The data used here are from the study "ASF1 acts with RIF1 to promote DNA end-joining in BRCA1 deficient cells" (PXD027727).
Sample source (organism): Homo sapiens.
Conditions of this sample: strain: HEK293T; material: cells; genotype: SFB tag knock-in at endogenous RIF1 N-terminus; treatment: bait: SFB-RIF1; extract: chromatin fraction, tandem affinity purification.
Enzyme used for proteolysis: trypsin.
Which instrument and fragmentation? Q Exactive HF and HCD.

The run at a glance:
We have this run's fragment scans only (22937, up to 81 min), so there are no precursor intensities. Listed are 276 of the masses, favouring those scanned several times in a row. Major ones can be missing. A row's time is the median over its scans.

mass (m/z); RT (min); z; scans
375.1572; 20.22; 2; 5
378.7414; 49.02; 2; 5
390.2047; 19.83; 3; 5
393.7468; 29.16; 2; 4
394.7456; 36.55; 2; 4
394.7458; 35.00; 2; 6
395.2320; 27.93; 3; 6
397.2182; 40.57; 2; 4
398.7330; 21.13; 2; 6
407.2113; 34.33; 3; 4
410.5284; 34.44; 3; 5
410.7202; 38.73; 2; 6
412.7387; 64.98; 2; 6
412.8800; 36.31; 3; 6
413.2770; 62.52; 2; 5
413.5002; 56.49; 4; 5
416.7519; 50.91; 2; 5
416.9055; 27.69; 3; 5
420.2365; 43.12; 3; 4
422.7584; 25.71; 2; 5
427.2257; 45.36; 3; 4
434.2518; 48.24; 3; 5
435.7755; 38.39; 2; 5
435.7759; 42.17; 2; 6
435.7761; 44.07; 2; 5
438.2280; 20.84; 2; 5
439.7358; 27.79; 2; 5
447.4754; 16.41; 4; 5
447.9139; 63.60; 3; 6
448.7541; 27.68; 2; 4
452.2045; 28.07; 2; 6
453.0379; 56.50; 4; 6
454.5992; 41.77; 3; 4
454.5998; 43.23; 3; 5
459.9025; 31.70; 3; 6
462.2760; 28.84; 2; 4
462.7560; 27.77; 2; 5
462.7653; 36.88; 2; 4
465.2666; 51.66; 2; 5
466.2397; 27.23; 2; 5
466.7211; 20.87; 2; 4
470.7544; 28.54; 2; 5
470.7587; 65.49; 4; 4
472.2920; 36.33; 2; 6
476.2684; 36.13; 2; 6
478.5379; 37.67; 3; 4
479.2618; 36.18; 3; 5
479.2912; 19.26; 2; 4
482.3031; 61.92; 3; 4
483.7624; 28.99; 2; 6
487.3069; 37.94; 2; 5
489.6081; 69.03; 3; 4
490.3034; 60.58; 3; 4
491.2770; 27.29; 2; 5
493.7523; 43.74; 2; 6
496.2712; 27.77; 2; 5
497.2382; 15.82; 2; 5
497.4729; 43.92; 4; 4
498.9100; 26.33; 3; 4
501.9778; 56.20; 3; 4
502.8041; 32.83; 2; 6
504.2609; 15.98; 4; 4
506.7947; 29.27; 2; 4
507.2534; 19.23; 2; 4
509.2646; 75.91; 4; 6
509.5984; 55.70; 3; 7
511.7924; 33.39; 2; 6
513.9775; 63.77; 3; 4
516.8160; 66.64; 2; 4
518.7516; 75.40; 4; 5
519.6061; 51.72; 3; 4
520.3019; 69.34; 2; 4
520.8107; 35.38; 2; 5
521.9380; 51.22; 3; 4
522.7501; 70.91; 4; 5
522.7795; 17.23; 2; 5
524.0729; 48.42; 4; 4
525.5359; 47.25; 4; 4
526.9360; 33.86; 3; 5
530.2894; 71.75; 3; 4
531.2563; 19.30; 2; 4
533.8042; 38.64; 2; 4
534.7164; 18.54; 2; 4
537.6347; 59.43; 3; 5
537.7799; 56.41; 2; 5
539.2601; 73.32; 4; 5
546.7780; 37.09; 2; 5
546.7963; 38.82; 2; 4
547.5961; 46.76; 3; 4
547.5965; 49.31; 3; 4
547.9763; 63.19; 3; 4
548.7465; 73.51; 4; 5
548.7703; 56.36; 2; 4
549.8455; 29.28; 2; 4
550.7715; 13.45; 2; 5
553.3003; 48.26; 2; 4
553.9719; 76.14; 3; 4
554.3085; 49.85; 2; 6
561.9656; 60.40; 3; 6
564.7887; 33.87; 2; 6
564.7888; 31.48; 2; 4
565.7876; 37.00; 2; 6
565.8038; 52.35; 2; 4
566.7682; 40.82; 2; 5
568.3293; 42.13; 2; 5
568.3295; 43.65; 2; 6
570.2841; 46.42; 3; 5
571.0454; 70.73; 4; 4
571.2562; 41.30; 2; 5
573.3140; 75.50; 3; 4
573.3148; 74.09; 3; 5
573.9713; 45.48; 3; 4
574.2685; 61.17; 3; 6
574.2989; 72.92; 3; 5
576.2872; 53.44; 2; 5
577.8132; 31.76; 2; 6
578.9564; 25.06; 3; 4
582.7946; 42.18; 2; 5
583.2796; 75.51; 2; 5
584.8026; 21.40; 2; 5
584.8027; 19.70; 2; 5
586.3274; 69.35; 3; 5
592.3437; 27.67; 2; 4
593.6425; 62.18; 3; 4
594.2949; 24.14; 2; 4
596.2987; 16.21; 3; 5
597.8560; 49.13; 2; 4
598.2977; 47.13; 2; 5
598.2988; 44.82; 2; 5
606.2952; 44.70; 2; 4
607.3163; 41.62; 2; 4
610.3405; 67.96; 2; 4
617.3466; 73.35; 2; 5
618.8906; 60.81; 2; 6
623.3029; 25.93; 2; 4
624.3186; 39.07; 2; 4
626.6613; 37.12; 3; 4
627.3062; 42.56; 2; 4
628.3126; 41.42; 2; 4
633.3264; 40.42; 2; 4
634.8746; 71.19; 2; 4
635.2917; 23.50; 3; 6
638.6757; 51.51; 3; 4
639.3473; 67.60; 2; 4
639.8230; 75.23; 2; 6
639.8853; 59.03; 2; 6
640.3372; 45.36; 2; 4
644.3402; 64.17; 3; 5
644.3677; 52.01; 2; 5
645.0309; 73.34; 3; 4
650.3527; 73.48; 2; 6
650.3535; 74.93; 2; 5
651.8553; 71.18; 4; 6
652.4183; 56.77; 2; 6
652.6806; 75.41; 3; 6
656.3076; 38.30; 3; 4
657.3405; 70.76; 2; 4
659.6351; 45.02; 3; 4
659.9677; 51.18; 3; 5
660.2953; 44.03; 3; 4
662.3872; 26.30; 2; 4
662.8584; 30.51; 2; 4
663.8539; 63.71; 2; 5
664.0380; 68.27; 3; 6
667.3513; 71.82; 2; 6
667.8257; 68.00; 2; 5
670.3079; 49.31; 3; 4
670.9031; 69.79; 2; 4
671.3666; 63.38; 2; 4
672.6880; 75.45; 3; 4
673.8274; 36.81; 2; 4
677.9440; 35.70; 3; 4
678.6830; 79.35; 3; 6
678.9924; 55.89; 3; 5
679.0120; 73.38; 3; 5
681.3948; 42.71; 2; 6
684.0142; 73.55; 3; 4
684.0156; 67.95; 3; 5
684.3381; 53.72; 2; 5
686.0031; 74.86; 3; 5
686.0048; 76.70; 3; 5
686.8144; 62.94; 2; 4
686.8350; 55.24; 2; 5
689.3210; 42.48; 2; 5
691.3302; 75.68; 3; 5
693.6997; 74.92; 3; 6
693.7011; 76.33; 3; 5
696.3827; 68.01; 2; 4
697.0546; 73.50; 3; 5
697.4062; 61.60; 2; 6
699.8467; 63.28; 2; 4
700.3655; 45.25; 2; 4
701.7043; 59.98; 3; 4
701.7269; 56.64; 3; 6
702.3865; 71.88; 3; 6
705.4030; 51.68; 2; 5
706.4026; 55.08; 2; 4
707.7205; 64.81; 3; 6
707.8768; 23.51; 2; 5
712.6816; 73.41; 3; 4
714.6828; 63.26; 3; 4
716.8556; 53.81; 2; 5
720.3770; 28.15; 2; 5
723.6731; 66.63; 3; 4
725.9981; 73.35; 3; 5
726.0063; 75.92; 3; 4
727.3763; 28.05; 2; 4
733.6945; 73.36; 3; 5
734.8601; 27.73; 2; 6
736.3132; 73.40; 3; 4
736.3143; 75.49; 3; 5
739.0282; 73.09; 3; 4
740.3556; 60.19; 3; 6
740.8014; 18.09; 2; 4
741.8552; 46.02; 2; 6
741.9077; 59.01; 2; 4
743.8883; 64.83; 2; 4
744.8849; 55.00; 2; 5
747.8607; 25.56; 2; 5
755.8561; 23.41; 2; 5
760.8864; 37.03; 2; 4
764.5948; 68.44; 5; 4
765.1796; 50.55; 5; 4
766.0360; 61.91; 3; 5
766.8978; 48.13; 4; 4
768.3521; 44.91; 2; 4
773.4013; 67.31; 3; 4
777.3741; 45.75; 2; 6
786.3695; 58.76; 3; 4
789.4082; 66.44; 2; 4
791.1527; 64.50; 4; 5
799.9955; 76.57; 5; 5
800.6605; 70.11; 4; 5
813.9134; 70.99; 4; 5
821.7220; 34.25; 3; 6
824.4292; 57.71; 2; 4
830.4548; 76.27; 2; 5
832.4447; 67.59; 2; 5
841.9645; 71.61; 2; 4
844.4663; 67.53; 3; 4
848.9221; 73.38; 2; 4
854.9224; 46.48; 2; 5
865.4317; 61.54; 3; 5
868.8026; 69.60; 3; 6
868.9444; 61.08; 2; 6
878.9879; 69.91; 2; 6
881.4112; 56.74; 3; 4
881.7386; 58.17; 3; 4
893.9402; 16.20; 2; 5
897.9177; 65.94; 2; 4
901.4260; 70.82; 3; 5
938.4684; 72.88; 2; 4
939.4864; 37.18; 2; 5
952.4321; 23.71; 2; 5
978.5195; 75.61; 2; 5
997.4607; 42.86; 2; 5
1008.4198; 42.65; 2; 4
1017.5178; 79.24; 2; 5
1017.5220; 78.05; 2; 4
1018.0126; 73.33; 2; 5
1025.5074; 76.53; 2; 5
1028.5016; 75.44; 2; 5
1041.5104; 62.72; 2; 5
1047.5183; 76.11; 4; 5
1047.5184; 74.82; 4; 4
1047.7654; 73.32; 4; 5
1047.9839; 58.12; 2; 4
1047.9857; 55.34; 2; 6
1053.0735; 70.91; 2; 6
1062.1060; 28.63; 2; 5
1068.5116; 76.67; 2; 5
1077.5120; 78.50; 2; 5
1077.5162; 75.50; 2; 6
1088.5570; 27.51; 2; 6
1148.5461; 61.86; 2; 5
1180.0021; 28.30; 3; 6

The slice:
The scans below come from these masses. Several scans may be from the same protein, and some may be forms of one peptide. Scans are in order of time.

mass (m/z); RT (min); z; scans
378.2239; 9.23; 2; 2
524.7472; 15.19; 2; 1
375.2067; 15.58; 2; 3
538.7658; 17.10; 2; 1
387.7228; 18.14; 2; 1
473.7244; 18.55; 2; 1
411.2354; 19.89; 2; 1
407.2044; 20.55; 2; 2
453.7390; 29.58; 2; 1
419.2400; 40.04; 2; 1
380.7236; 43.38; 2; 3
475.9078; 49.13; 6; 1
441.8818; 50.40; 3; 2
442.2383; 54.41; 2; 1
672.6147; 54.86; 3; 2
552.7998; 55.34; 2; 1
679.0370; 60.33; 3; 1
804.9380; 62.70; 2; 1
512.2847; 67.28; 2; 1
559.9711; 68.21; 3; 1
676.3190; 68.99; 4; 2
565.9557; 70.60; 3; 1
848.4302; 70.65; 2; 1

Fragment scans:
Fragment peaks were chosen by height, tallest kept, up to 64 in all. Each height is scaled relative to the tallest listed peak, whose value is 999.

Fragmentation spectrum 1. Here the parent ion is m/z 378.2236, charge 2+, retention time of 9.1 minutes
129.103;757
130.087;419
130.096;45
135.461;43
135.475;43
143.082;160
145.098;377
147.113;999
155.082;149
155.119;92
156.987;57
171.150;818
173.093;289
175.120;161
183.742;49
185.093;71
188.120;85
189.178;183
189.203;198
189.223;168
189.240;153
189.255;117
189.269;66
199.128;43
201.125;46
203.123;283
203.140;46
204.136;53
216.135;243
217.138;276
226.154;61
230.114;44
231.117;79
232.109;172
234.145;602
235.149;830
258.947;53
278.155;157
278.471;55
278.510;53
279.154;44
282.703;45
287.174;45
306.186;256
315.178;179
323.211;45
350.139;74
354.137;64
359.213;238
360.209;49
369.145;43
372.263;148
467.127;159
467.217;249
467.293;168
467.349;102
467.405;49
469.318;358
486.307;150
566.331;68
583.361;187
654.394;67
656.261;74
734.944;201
Peak assignments: y1-H2O = 129.103, y1-NH3 = 130.087, a2 = 145.098, y1 = 147.113, b2-H2O = 155.082, b2 = 173.093, int PPK = 323.211, y3 = 372.263, y4 = 469.318, y5-NH3 = 566.331, y5 = 583.361, y6 = 654.394
ID: TANPPKK
Posterior probability: 0.99

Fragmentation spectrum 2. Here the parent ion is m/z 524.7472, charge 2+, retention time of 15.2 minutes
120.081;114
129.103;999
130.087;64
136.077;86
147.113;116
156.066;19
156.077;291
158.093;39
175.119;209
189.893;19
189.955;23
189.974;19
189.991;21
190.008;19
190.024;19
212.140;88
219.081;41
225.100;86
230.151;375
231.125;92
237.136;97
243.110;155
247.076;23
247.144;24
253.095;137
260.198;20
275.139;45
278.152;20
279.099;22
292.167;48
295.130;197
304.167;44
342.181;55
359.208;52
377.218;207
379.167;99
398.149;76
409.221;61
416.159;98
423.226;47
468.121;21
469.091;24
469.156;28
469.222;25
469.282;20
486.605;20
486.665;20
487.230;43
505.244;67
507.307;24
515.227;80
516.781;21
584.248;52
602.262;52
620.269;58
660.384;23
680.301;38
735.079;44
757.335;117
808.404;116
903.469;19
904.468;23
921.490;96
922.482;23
Peak assignments: imm. Y = 136.077, y1 = 156.077, y2-H2O = 225.100, y2 = 243.110, b2-NH3 = 275.139, b2 = 292.167, y3 = 342.181, y6++ = 379.167, int HDY = 416.159, y4-H2O = 487.230, y4 = 505.244, int HDYV = 515.227, y5-H2O = 602.262, y5 = 620.269, y6 = 757.335
ID: YKHDYVSH
Posterior probability: 0.99

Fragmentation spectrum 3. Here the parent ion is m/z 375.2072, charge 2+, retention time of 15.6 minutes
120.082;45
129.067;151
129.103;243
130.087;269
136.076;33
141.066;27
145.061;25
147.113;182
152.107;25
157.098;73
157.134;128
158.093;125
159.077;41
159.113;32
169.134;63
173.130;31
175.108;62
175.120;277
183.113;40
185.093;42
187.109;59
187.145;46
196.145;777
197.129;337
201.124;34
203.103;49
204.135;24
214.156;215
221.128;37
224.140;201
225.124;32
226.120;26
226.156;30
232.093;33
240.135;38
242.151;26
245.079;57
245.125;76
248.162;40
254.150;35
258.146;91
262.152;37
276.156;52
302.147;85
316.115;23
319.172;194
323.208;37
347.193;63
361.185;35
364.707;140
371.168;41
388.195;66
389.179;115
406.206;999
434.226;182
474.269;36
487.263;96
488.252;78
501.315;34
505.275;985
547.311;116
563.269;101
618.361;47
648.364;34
Peak assignments: y1-H2O = 129.103, y1-NH3 = 130.087, y1 = 147.113, a2 = 175.108, b2-H2O = 185.093, b2 = 203.103, y2-H2O = 258.146, y2 = 276.156, y3 = 347.193, y4 = 434.226, y5 = 547.311, y6 = 648.364
ID: TTISAEK
Posterior probability: 0.90

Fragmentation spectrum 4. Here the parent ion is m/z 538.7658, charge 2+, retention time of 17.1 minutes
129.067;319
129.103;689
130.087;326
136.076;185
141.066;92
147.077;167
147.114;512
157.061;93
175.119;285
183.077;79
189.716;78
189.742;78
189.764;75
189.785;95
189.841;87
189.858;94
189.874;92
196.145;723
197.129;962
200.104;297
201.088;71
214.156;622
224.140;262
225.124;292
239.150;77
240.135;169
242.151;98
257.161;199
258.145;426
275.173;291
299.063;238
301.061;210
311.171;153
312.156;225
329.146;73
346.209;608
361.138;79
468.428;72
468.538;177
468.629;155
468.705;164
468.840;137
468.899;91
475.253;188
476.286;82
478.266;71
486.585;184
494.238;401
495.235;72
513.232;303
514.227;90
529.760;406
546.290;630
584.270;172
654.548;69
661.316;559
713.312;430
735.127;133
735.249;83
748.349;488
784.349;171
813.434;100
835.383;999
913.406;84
Peak assignments: y1-H2O = 129.103, y1-NH3 = 130.087, y1 = 147.114, int AE-H2O = 183.077, int AQ = 200.104, int AE = 201.088, a2 = 214.156, b2-H2O = 224.140, b2-NH3 = 225.124, b2 = 242.151, y2-H2O = 257.161, y2-NH3 = 258.145, y2 = 275.173, b3-H2O = 311.171, b3-NH3 = 312.156, int EAQ = 329.146, y3 = 346.209, int SSDA = 361.138, y4 = 475.253, b5-H2O = 513.232, parent-H2O++ = 529.760, y5 = 546.290, b6-H2O = 584.270, y6 = 661.316, b7-H2O = 713.312, y7 = 748.349, b8-H2O = 784.349, y8 = 835.383
ID: QLSSDAEAQK
Posterior probability: 0.99

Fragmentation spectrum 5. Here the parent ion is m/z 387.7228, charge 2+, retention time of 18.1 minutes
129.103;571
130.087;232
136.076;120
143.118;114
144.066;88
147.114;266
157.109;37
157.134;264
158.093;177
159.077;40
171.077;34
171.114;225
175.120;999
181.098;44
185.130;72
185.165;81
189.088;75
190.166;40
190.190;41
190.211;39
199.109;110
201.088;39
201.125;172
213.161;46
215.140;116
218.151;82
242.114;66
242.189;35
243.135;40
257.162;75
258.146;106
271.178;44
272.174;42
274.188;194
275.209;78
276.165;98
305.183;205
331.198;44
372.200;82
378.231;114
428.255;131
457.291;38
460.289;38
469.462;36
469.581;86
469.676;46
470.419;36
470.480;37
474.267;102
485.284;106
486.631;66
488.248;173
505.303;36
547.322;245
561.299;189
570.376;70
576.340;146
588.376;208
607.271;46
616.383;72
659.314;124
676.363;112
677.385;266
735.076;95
Peak assignments: y1-H2O = 129.103, y1-NH3 = 130.087, y1 = 147.114, a2 = 171.114, b2-H2O = 181.098, b2 = 199.109, y2-NH3 = 201.125, y2 = 218.151, y3 = 305.183, y5 = 505.303, y6 = 576.340, y7 = 677.385
ID: PTASISAK
Posterior probability: 0.99

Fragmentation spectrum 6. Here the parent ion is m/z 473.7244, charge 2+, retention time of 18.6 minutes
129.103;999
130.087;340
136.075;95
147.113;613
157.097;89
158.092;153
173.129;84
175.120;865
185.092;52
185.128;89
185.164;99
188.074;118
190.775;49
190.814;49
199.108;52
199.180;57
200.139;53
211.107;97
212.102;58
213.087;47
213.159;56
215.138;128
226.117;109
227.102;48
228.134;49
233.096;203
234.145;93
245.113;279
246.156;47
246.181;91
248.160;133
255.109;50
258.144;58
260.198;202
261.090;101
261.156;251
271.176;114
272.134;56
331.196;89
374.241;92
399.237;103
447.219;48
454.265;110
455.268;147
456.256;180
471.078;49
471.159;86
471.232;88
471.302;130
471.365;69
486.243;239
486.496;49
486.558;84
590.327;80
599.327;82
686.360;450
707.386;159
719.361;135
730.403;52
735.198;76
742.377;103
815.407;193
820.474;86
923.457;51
Peak assignments: y1-NH3 = 158.092, y1 = 175.120, a2 = 233.096, b2 = 261.090, y4 = 486.243, y5 = 599.327, y6 = 686.360, y7 = 815.407
ID: MESLSSHR
Posterior probability: 0.99

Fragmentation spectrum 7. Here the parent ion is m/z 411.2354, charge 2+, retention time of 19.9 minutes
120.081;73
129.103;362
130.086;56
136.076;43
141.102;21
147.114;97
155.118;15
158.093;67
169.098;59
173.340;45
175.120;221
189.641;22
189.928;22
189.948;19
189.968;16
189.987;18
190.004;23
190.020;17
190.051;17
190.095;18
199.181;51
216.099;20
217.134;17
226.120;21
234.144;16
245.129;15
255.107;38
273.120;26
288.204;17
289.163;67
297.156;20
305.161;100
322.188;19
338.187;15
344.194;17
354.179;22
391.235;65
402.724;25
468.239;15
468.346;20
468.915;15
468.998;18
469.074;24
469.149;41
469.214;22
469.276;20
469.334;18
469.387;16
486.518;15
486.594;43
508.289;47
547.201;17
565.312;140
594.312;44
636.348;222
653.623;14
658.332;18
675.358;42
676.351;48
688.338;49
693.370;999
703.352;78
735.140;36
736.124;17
Peak assignments: imm. F = 120.081, y1-NH3 = 158.093, b2-NH3 = 169.098, y1 = 175.120, int AGS = 216.099, int GAGS = 273.120, b4-NH3 = 297.156, y2-NH3 = 305.161, y2 = 322.188, y7-H2O++ = 338.187, parent-NH3++ = 402.724, y4 = 508.289, y5 = 565.312, y6 = 636.348, y7-H2O = 675.358, y7 = 693.370
ID: KGAGSVFR
Posterior probability: 0.99

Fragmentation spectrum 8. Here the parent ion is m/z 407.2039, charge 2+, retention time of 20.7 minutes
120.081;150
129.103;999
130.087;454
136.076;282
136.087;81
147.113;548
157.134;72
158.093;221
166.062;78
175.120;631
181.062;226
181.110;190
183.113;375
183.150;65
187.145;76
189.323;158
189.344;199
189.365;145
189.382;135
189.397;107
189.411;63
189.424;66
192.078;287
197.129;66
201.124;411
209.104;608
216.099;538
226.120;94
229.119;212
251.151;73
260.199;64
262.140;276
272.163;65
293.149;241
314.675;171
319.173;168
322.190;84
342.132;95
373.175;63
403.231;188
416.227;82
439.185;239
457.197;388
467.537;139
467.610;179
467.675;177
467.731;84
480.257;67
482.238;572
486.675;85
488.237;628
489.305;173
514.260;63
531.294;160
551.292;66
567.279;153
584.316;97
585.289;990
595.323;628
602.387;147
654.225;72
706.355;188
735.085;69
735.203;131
Peak assignments: y1-H2O = 129.103, y1-NH3 = 130.087, y1 = 147.113, a2 = 201.124, b2 = 229.119, y2 = 262.140, y5++ = 293.149, int PED = 342.132, y3-H2O = 373.175, int DPPE = 439.185, y4 = 488.237, y5-H2O = 567.279, y5 = 585.289
ID: LDPPEDK
Posterior probability: 0.50
Next best: anything else - 0.50

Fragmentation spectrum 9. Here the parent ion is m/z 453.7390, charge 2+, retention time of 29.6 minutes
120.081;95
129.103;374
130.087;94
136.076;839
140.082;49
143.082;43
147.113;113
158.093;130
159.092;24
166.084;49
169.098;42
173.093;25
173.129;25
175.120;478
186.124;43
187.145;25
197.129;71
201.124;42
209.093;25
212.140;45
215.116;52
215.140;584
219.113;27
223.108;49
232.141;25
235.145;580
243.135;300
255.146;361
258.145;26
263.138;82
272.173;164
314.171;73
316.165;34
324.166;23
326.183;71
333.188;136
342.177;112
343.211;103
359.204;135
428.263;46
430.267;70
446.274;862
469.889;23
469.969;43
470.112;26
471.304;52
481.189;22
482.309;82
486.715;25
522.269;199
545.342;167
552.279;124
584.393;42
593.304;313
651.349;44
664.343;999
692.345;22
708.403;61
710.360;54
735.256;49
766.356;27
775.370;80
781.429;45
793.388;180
Peak assignments: imm. Y = 136.076, int AA = 143.082, y1-NH3 = 158.093, y1 = 175.120, a2 = 215.140, b2 = 243.135, y2-NH3 = 255.146, y2 = 272.173, b3 = 314.171, y6-NH3++ = 324.166, y3-NH3 = 342.177, y3 = 359.204, y4 = 522.269, y5 = 593.304, y6 = 664.343, y7-H2O = 775.370, y7 = 793.388
ID: LEAAYSPR
Posterior probability: 0.99

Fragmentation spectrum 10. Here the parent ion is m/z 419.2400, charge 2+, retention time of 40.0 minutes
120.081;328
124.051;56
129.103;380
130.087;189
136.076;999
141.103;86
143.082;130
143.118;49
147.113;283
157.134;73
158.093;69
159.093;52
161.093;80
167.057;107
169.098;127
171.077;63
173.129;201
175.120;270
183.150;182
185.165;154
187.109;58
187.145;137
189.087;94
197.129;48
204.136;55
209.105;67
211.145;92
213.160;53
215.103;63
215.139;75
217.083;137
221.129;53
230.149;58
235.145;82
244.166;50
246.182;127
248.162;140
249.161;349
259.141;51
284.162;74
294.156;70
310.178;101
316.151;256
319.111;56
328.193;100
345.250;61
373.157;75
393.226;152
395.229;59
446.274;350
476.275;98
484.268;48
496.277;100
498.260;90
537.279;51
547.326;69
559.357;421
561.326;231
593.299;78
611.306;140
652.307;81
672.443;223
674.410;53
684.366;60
Peak assignments: y1-H2O = 129.103, y1-NH3 = 130.087, imm. Y = 136.076, y1 = 147.113, y2 = 246.182, a2 = 249.161, int TDV = 316.151, y3 = 345.250, y5 = 561.326, y6 = 674.410
ID: YITDVVK
Posterior probability: 0.98

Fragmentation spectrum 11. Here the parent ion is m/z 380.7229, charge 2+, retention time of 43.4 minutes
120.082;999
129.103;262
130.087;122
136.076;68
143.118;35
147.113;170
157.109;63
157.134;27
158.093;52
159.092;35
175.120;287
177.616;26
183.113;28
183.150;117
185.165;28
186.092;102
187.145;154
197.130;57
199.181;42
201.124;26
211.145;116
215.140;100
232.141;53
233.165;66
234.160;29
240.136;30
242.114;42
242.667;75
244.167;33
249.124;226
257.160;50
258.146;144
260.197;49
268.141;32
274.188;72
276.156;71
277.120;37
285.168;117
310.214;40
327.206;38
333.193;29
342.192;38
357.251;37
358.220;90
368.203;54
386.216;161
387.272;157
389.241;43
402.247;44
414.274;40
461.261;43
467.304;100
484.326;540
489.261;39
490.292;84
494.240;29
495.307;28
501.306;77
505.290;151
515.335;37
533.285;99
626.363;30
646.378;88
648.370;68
Peak assignments: nothing assigned
ID: unassigned

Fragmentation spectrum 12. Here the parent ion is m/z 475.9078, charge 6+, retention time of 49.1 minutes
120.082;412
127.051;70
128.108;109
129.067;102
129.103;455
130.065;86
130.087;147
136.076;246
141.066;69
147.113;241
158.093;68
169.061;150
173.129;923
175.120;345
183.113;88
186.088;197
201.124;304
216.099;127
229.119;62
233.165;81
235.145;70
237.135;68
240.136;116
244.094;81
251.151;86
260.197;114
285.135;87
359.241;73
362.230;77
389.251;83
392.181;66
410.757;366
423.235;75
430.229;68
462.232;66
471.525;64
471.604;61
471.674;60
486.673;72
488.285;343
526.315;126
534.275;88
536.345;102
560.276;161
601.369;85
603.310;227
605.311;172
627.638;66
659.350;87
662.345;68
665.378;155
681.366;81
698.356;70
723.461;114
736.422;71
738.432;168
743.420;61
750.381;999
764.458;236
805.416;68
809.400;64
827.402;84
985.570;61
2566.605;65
Peak assignments: imm. F = 120.082, y1-NH3 = 158.093, y1 = 175.120, y3 = 389.251, y8-NH3++ = 462.232, y4 = 526.315, y6 = 698.356, y7-H2O = 809.400, y7 = 827.402
ID: GNLLHFPSSQGEEEKEKLEGDHTIR
Posterior probability: 0.60
Next best: anything else - 0.40
Looks chimeric with: TVFDEAIR (2+), giving b2 = 201.124, y3 = 359.241, y4 = 488.285, y5 = 603.310, y6 = 750.381

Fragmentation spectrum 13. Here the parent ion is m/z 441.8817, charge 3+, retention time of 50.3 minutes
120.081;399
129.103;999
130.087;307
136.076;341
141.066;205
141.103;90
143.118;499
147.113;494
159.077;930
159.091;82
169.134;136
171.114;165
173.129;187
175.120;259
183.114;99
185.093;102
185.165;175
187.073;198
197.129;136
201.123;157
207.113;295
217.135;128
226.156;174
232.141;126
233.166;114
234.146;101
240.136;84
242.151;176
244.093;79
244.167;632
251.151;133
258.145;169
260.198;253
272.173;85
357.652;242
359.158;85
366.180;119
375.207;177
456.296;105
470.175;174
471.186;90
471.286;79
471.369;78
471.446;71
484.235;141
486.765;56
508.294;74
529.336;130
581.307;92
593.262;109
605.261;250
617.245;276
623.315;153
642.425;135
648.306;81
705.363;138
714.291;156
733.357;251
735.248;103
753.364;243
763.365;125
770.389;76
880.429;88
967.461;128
Peak assignments: imm. F = 120.081, y1-H2O = 129.103, y1-NH3 = 130.087, y1 = 147.113, a2 = 159.077, b2 = 187.073, y2-H2O = 226.156, int GLS-H2O = 240.136, int AGL = 242.151, b3 = 244.093, y2 = 244.167, int GLS = 258.145, int KDD = 359.158, y3 = 375.207, y8++ = 484.235, y5 = 605.261, y6 = 733.357, y7 = 880.429, y8 = 967.461
ID: DAGLSFKDDMPK
Posterior probability: 0.99

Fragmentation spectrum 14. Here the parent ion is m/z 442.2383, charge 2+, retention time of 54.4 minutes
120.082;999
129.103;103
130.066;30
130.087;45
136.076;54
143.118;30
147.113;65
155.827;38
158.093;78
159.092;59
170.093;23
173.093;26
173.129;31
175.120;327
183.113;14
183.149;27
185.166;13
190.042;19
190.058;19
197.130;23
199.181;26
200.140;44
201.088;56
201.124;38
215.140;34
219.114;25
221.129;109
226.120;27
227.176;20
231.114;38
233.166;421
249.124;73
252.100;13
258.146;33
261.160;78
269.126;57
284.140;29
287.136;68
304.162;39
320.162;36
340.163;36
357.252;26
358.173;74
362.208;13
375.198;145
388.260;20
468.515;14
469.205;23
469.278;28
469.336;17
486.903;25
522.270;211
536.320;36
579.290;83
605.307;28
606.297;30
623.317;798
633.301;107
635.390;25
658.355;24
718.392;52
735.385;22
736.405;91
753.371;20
Peak assignments: imm. F = 120.082, y1-NH3 = 158.093, int AE-CO = 173.093, y1 = 175.120, int LT-H2O = 197.130, int AE = 201.088, int LT = 215.140, int FA = 219.114, int TF-CO = 221.129, int TF-H2O = 231.114, a2 = 233.166, int TF = 249.124, b2 = 261.160, y2-NH3 = 287.136, y2 = 304.162, int TFA = 320.162, y3-NH3 = 358.173, b3 = 362.208, y3 = 375.198, y4 = 522.270, y5-H2O = 605.307, y5 = 623.317, y6-H2O = 718.392, y6 = 736.405
ID: FLTFAER
Posterior probability: 0.99

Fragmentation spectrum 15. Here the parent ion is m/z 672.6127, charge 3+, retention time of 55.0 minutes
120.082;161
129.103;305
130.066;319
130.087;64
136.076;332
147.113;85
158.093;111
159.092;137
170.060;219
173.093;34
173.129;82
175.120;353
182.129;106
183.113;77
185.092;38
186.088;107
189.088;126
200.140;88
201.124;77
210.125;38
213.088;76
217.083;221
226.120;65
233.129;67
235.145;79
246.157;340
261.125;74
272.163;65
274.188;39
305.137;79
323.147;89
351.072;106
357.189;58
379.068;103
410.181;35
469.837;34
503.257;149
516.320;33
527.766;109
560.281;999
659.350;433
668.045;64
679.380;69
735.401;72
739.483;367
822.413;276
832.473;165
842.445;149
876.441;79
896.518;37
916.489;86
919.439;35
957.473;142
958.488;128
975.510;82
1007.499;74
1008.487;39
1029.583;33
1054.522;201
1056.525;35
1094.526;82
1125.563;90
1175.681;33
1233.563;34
Peak assignments: nothing assigned
ID: not identified

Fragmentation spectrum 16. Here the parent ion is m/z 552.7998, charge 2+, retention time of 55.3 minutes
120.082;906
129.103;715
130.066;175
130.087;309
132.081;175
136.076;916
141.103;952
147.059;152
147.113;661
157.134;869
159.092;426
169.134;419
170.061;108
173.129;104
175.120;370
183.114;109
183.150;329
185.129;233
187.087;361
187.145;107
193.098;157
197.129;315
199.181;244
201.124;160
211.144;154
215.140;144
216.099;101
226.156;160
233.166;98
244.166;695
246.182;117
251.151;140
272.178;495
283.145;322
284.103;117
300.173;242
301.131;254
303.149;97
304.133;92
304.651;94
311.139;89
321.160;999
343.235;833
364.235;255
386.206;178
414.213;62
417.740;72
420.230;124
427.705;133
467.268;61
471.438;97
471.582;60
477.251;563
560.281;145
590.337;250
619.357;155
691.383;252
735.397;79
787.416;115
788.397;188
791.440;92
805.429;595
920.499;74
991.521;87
Peak assignments: y1-H2O = 129.103, y1-NH3 = 130.087, y1 = 147.113, imm. W = 159.092, a2 = 272.178, b2 = 300.173, b3 = 414.213, y6 = 691.383, y7-H2O = 787.416, y7-NH3 = 788.397, y7 = 805.429, y8 = 991.521
ID: LWNMVNVTK
Posterior probability: 0.70
Next best: anything else - 0.30

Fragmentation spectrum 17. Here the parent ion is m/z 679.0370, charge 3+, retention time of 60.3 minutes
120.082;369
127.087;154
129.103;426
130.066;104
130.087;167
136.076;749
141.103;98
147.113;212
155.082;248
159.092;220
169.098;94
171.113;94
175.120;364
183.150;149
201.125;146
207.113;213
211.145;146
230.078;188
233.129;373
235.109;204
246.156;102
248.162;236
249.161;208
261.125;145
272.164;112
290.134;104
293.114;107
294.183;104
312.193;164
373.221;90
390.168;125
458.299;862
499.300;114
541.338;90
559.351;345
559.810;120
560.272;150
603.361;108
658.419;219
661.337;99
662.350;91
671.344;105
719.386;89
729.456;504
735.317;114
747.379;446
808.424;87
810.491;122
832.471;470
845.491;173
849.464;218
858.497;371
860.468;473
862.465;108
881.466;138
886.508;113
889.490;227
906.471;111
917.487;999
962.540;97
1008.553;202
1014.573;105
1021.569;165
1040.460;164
Peak assignments: b2-NH3++ = 127.087, y1-H2O = 129.103, y1-NH3 = 130.087, imm. Y = 136.076, y1 = 147.113, int GP = 155.082, int GL = 171.113, int PL-CO = 183.150, int VT = 201.125, int PL = 211.145, int PY-CO = 233.129, y2 = 248.162, int PY = 261.125, int AVT = 272.164, int YE = 293.114, int TPL-H2O = 294.183, int TPL = 312.193, int PYE = 390.168, y4 = 458.299, y5-H2O = 541.338, y5 = 559.351, y10++ = 559.810, int PYEAV = 560.272, y6 = 658.419, a6 = 719.386, y7 = 729.456, b6 = 747.379, a7 = 832.471, y8 = 858.497, b7 = 860.468, a8 = 889.490, b8 = 917.487, y9 = 1021.569
ID: LREQYGLGPYEAVTPLTK
Posterior probability: 0.99

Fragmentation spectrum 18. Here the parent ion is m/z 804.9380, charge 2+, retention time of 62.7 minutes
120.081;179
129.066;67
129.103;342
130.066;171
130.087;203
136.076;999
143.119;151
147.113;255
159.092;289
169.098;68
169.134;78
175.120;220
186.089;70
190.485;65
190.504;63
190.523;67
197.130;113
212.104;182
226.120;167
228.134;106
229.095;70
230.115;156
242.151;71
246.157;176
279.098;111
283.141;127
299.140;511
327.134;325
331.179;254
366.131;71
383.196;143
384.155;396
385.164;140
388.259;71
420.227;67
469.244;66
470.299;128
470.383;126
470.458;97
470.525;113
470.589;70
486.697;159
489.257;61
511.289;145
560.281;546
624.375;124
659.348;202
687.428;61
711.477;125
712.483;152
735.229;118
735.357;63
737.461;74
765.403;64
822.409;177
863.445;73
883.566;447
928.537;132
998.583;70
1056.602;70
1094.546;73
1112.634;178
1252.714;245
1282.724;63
Peak assignments: y1-H2O = 129.103, y1-NH3 = 130.087, imm. Y = 136.076, y1 = 147.113, a2 = 299.140, b2 = 327.134, b3 = 384.155, int DKLL = 470.299, int PVADK = 511.289, int PVADKL = 624.375, y6 = 687.428, y8 = 883.566, y9 = 998.583, y10 = 1112.634, y12 = 1282.724
ID: YYGINDPVADKLLK
Posterior probability: 0.99

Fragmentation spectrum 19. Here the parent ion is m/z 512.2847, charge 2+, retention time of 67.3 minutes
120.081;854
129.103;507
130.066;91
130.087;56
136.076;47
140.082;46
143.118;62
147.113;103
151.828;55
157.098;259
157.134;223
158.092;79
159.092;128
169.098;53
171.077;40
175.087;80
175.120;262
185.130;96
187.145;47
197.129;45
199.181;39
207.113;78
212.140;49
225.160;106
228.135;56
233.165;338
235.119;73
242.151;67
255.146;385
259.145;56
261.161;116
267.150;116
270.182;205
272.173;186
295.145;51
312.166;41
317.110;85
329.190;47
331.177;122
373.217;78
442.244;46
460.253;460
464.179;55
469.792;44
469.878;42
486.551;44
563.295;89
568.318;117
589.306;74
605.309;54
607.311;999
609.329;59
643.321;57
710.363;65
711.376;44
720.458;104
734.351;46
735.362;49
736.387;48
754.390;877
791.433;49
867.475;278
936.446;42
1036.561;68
Peak assignments: imm. F = 120.081, a2 = 129.103, b2 = 157.098, y1-NH3 = 158.092, y1 = 175.120, int LF-CO = 233.165, y2-NH3 = 255.146, int LF = 261.161, int FF-CO = 267.150, b3 = 270.182, y2 = 272.173, int FF = 295.145, y3 = 373.217, y4-H2O = 442.244, y4 = 460.253, y5-H2O = 589.306, y6-H2O = 736.387, y6 = 754.390, y7 = 867.475
ID: GVLFFSTPR
Posterior probability: 0.99

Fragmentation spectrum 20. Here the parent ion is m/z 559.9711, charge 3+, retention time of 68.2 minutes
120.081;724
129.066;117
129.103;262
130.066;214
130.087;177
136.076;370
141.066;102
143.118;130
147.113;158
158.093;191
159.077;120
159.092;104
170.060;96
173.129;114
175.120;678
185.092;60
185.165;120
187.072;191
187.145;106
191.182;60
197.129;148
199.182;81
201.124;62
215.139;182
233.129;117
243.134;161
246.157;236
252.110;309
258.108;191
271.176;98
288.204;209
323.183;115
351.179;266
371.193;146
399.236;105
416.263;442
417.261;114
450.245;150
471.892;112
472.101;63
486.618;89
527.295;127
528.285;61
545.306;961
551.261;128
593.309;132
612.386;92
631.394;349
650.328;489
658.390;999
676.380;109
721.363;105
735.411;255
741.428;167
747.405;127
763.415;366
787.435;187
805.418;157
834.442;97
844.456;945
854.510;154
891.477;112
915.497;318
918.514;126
Peak assignments: imm. F = 120.081, y1-NH3 = 158.093, int DA-CO = 159.077, y1 = 175.120, int DA = 187.072, a2 = 187.145, b2-H2O = 197.129, b2 = 215.139, int EI = 243.134, int DAA = 258.108, b4-H2O = 371.193, y3-NH3 = 399.236, y3 = 416.263, b5-H2O = 527.295, b5-NH3 = 528.285, b5 = 545.306, b6 = 658.390, y6 = 763.415, y7 = 834.442, b8 = 844.456, b9 = 915.497
ID: LTSSRLDAAFAEIQR
Posterior probability: 0.98

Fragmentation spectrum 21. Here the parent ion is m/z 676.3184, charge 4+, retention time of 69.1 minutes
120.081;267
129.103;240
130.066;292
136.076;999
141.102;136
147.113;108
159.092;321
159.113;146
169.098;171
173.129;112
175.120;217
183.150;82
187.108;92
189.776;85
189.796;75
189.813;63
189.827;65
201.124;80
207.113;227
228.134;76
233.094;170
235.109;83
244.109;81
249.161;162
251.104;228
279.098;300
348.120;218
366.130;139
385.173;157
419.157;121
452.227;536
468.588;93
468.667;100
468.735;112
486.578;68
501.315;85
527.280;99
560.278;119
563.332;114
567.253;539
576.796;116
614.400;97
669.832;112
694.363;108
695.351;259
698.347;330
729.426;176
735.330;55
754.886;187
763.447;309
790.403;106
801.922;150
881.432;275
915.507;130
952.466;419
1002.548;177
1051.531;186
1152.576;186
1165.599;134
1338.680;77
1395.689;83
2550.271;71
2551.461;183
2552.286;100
Peak assignments: nothing assigned
ID: no confident match

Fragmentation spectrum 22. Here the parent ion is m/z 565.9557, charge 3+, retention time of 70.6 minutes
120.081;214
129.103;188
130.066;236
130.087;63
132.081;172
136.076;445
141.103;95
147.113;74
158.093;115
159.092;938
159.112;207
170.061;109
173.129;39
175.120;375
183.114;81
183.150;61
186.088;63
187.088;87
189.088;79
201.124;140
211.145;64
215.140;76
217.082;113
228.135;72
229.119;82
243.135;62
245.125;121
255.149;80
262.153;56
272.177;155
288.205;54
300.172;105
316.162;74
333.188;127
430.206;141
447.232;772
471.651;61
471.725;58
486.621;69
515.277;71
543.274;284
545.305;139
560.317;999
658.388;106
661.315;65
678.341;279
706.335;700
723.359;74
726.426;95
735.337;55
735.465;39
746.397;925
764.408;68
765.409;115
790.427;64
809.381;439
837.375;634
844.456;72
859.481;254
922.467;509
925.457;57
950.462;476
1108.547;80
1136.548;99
Peak assignments: imm. Y = 136.076, y1-NH3 = 158.093, imm. W = 159.092, y1 = 175.120, int NA = 186.088, int LN = 228.135, y2-NH3 = 245.125, y2 = 262.153, int LW-CO = 272.177, int LW = 300.172, y3-NH3 = 316.162, y3 = 333.188, y4-NH3 = 430.206, y4 = 447.232, a5 = 515.277, b5 = 543.274, y5 = 560.317, a6 = 678.341, b6 = 706.335, y6 = 746.397, a7 = 809.381, b7 = 837.375, y7 = 859.481, a8 = 922.467, b8 = 950.462, a9 = 1108.547, b9 = 1136.548
ID: RPMSAYMLWLNASR
Posterior probability: 0.99

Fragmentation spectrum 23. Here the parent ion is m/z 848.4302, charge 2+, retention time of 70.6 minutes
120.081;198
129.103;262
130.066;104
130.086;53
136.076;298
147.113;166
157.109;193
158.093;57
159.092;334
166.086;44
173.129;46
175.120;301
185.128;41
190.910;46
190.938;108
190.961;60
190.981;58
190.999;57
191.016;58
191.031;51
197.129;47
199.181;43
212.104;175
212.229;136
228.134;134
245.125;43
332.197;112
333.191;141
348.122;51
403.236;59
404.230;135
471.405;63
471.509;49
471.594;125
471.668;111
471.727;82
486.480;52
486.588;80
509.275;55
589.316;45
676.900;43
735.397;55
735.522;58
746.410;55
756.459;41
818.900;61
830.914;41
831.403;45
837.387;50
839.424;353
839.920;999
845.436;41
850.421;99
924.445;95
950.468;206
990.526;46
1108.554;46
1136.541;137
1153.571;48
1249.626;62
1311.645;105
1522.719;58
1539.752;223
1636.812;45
Same neutral mass as scan 22, in a different charge state and at about the same time. The peaks in common include that scan's b7, b8, b9, y1 and y3.
Peak assignments: imm. Y = 136.076, y1-H2O = 157.109, y1-NH3 = 158.093, imm. W = 159.092, y1 = 175.120, int LN = 228.134, y2-NH3 = 245.125, y3 = 333.191, b7 = 837.387, parent-H2O++ = 839.424, parent-NH3++ = 839.920, b8 = 950.468, y8 = 990.526, a9 = 1108.554, b9 = 1136.541, y9 = 1153.571, b10 = 1249.626, y11 = 1311.645, y13-NH3 = 1522.719, y13 = 1539.752
ID: RPMSAYMLWLNASR
Posterior probability: 0.99

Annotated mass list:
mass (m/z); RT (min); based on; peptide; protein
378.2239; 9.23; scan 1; TANPPKK; PPP1CB
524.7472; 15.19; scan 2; YKHDYVSH; TP53BP1
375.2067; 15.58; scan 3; TTISAEK; UTP20
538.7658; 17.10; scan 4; QLSSDAEAQK; TP53BP1
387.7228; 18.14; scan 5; PTASISAK; VDAC2
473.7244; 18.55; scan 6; MESLSSHR; TP53BP1
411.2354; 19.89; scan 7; KGAGSVFR; RPL8
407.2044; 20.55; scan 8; LDPPEDK (uncertain); RBM22, if the peptide is right
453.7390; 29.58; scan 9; LEAAYSPR; UTP20
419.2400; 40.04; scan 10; YITDVVK; UTP20
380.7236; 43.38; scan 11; no label; -
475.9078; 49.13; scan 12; GNLLHFPSSQGEEEKEKLEGDHTIR (uncertain); TP53BP1, if the peptide is right
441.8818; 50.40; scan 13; DAGLSFKDDMPK; RBM22
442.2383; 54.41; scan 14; FLTFAER; UTP20
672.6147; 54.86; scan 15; no label; -
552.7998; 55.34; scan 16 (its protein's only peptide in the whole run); LWNMVNVTK (uncertain); IL12RB2, if the peptide is right (rests on one peptide)
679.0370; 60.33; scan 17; LREQYGLGPYEAVTPLTK; TP53BP1
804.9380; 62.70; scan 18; YYGINDPVADKLLK; RBM22
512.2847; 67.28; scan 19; GVLFFSTPR; ANAPC2
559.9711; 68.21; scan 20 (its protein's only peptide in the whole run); LTSSRLDAAFAEIQR; USP17L7 (or a close relative) (rests on one peptide)
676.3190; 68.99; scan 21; no label; -
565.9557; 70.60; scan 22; RPMSAYMLWLNASR; SSRP1
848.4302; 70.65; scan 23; RPMSAYMLWLNASR; SSRP1

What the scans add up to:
- Scans 2, 4, 6 and 17: 4 peptides of TP53-binding protein 1 (TP53BP1, Q12888). These scans cover residues 528-535, 874-883, 1596-1613 and 1965-1972 of its 1972 residues. Scan 12 may belong here too.
- Scans 3, 9, 10 and 14: 4 peptides of Small subunit processome component 20 homolog (UTP20, O75691). These scans cover residues 16-22, 1313-1319, 1426-1432 and 2632-2639 of its 2785 residues.
- Scans 13 and 18: 2 peptides of Pre-mRNA-splicing factor RBM22 (RBM22, Q9NW64). These scans cover residues 98-109 and 202-215 of its 420 residues. Scan 8 may belong here too.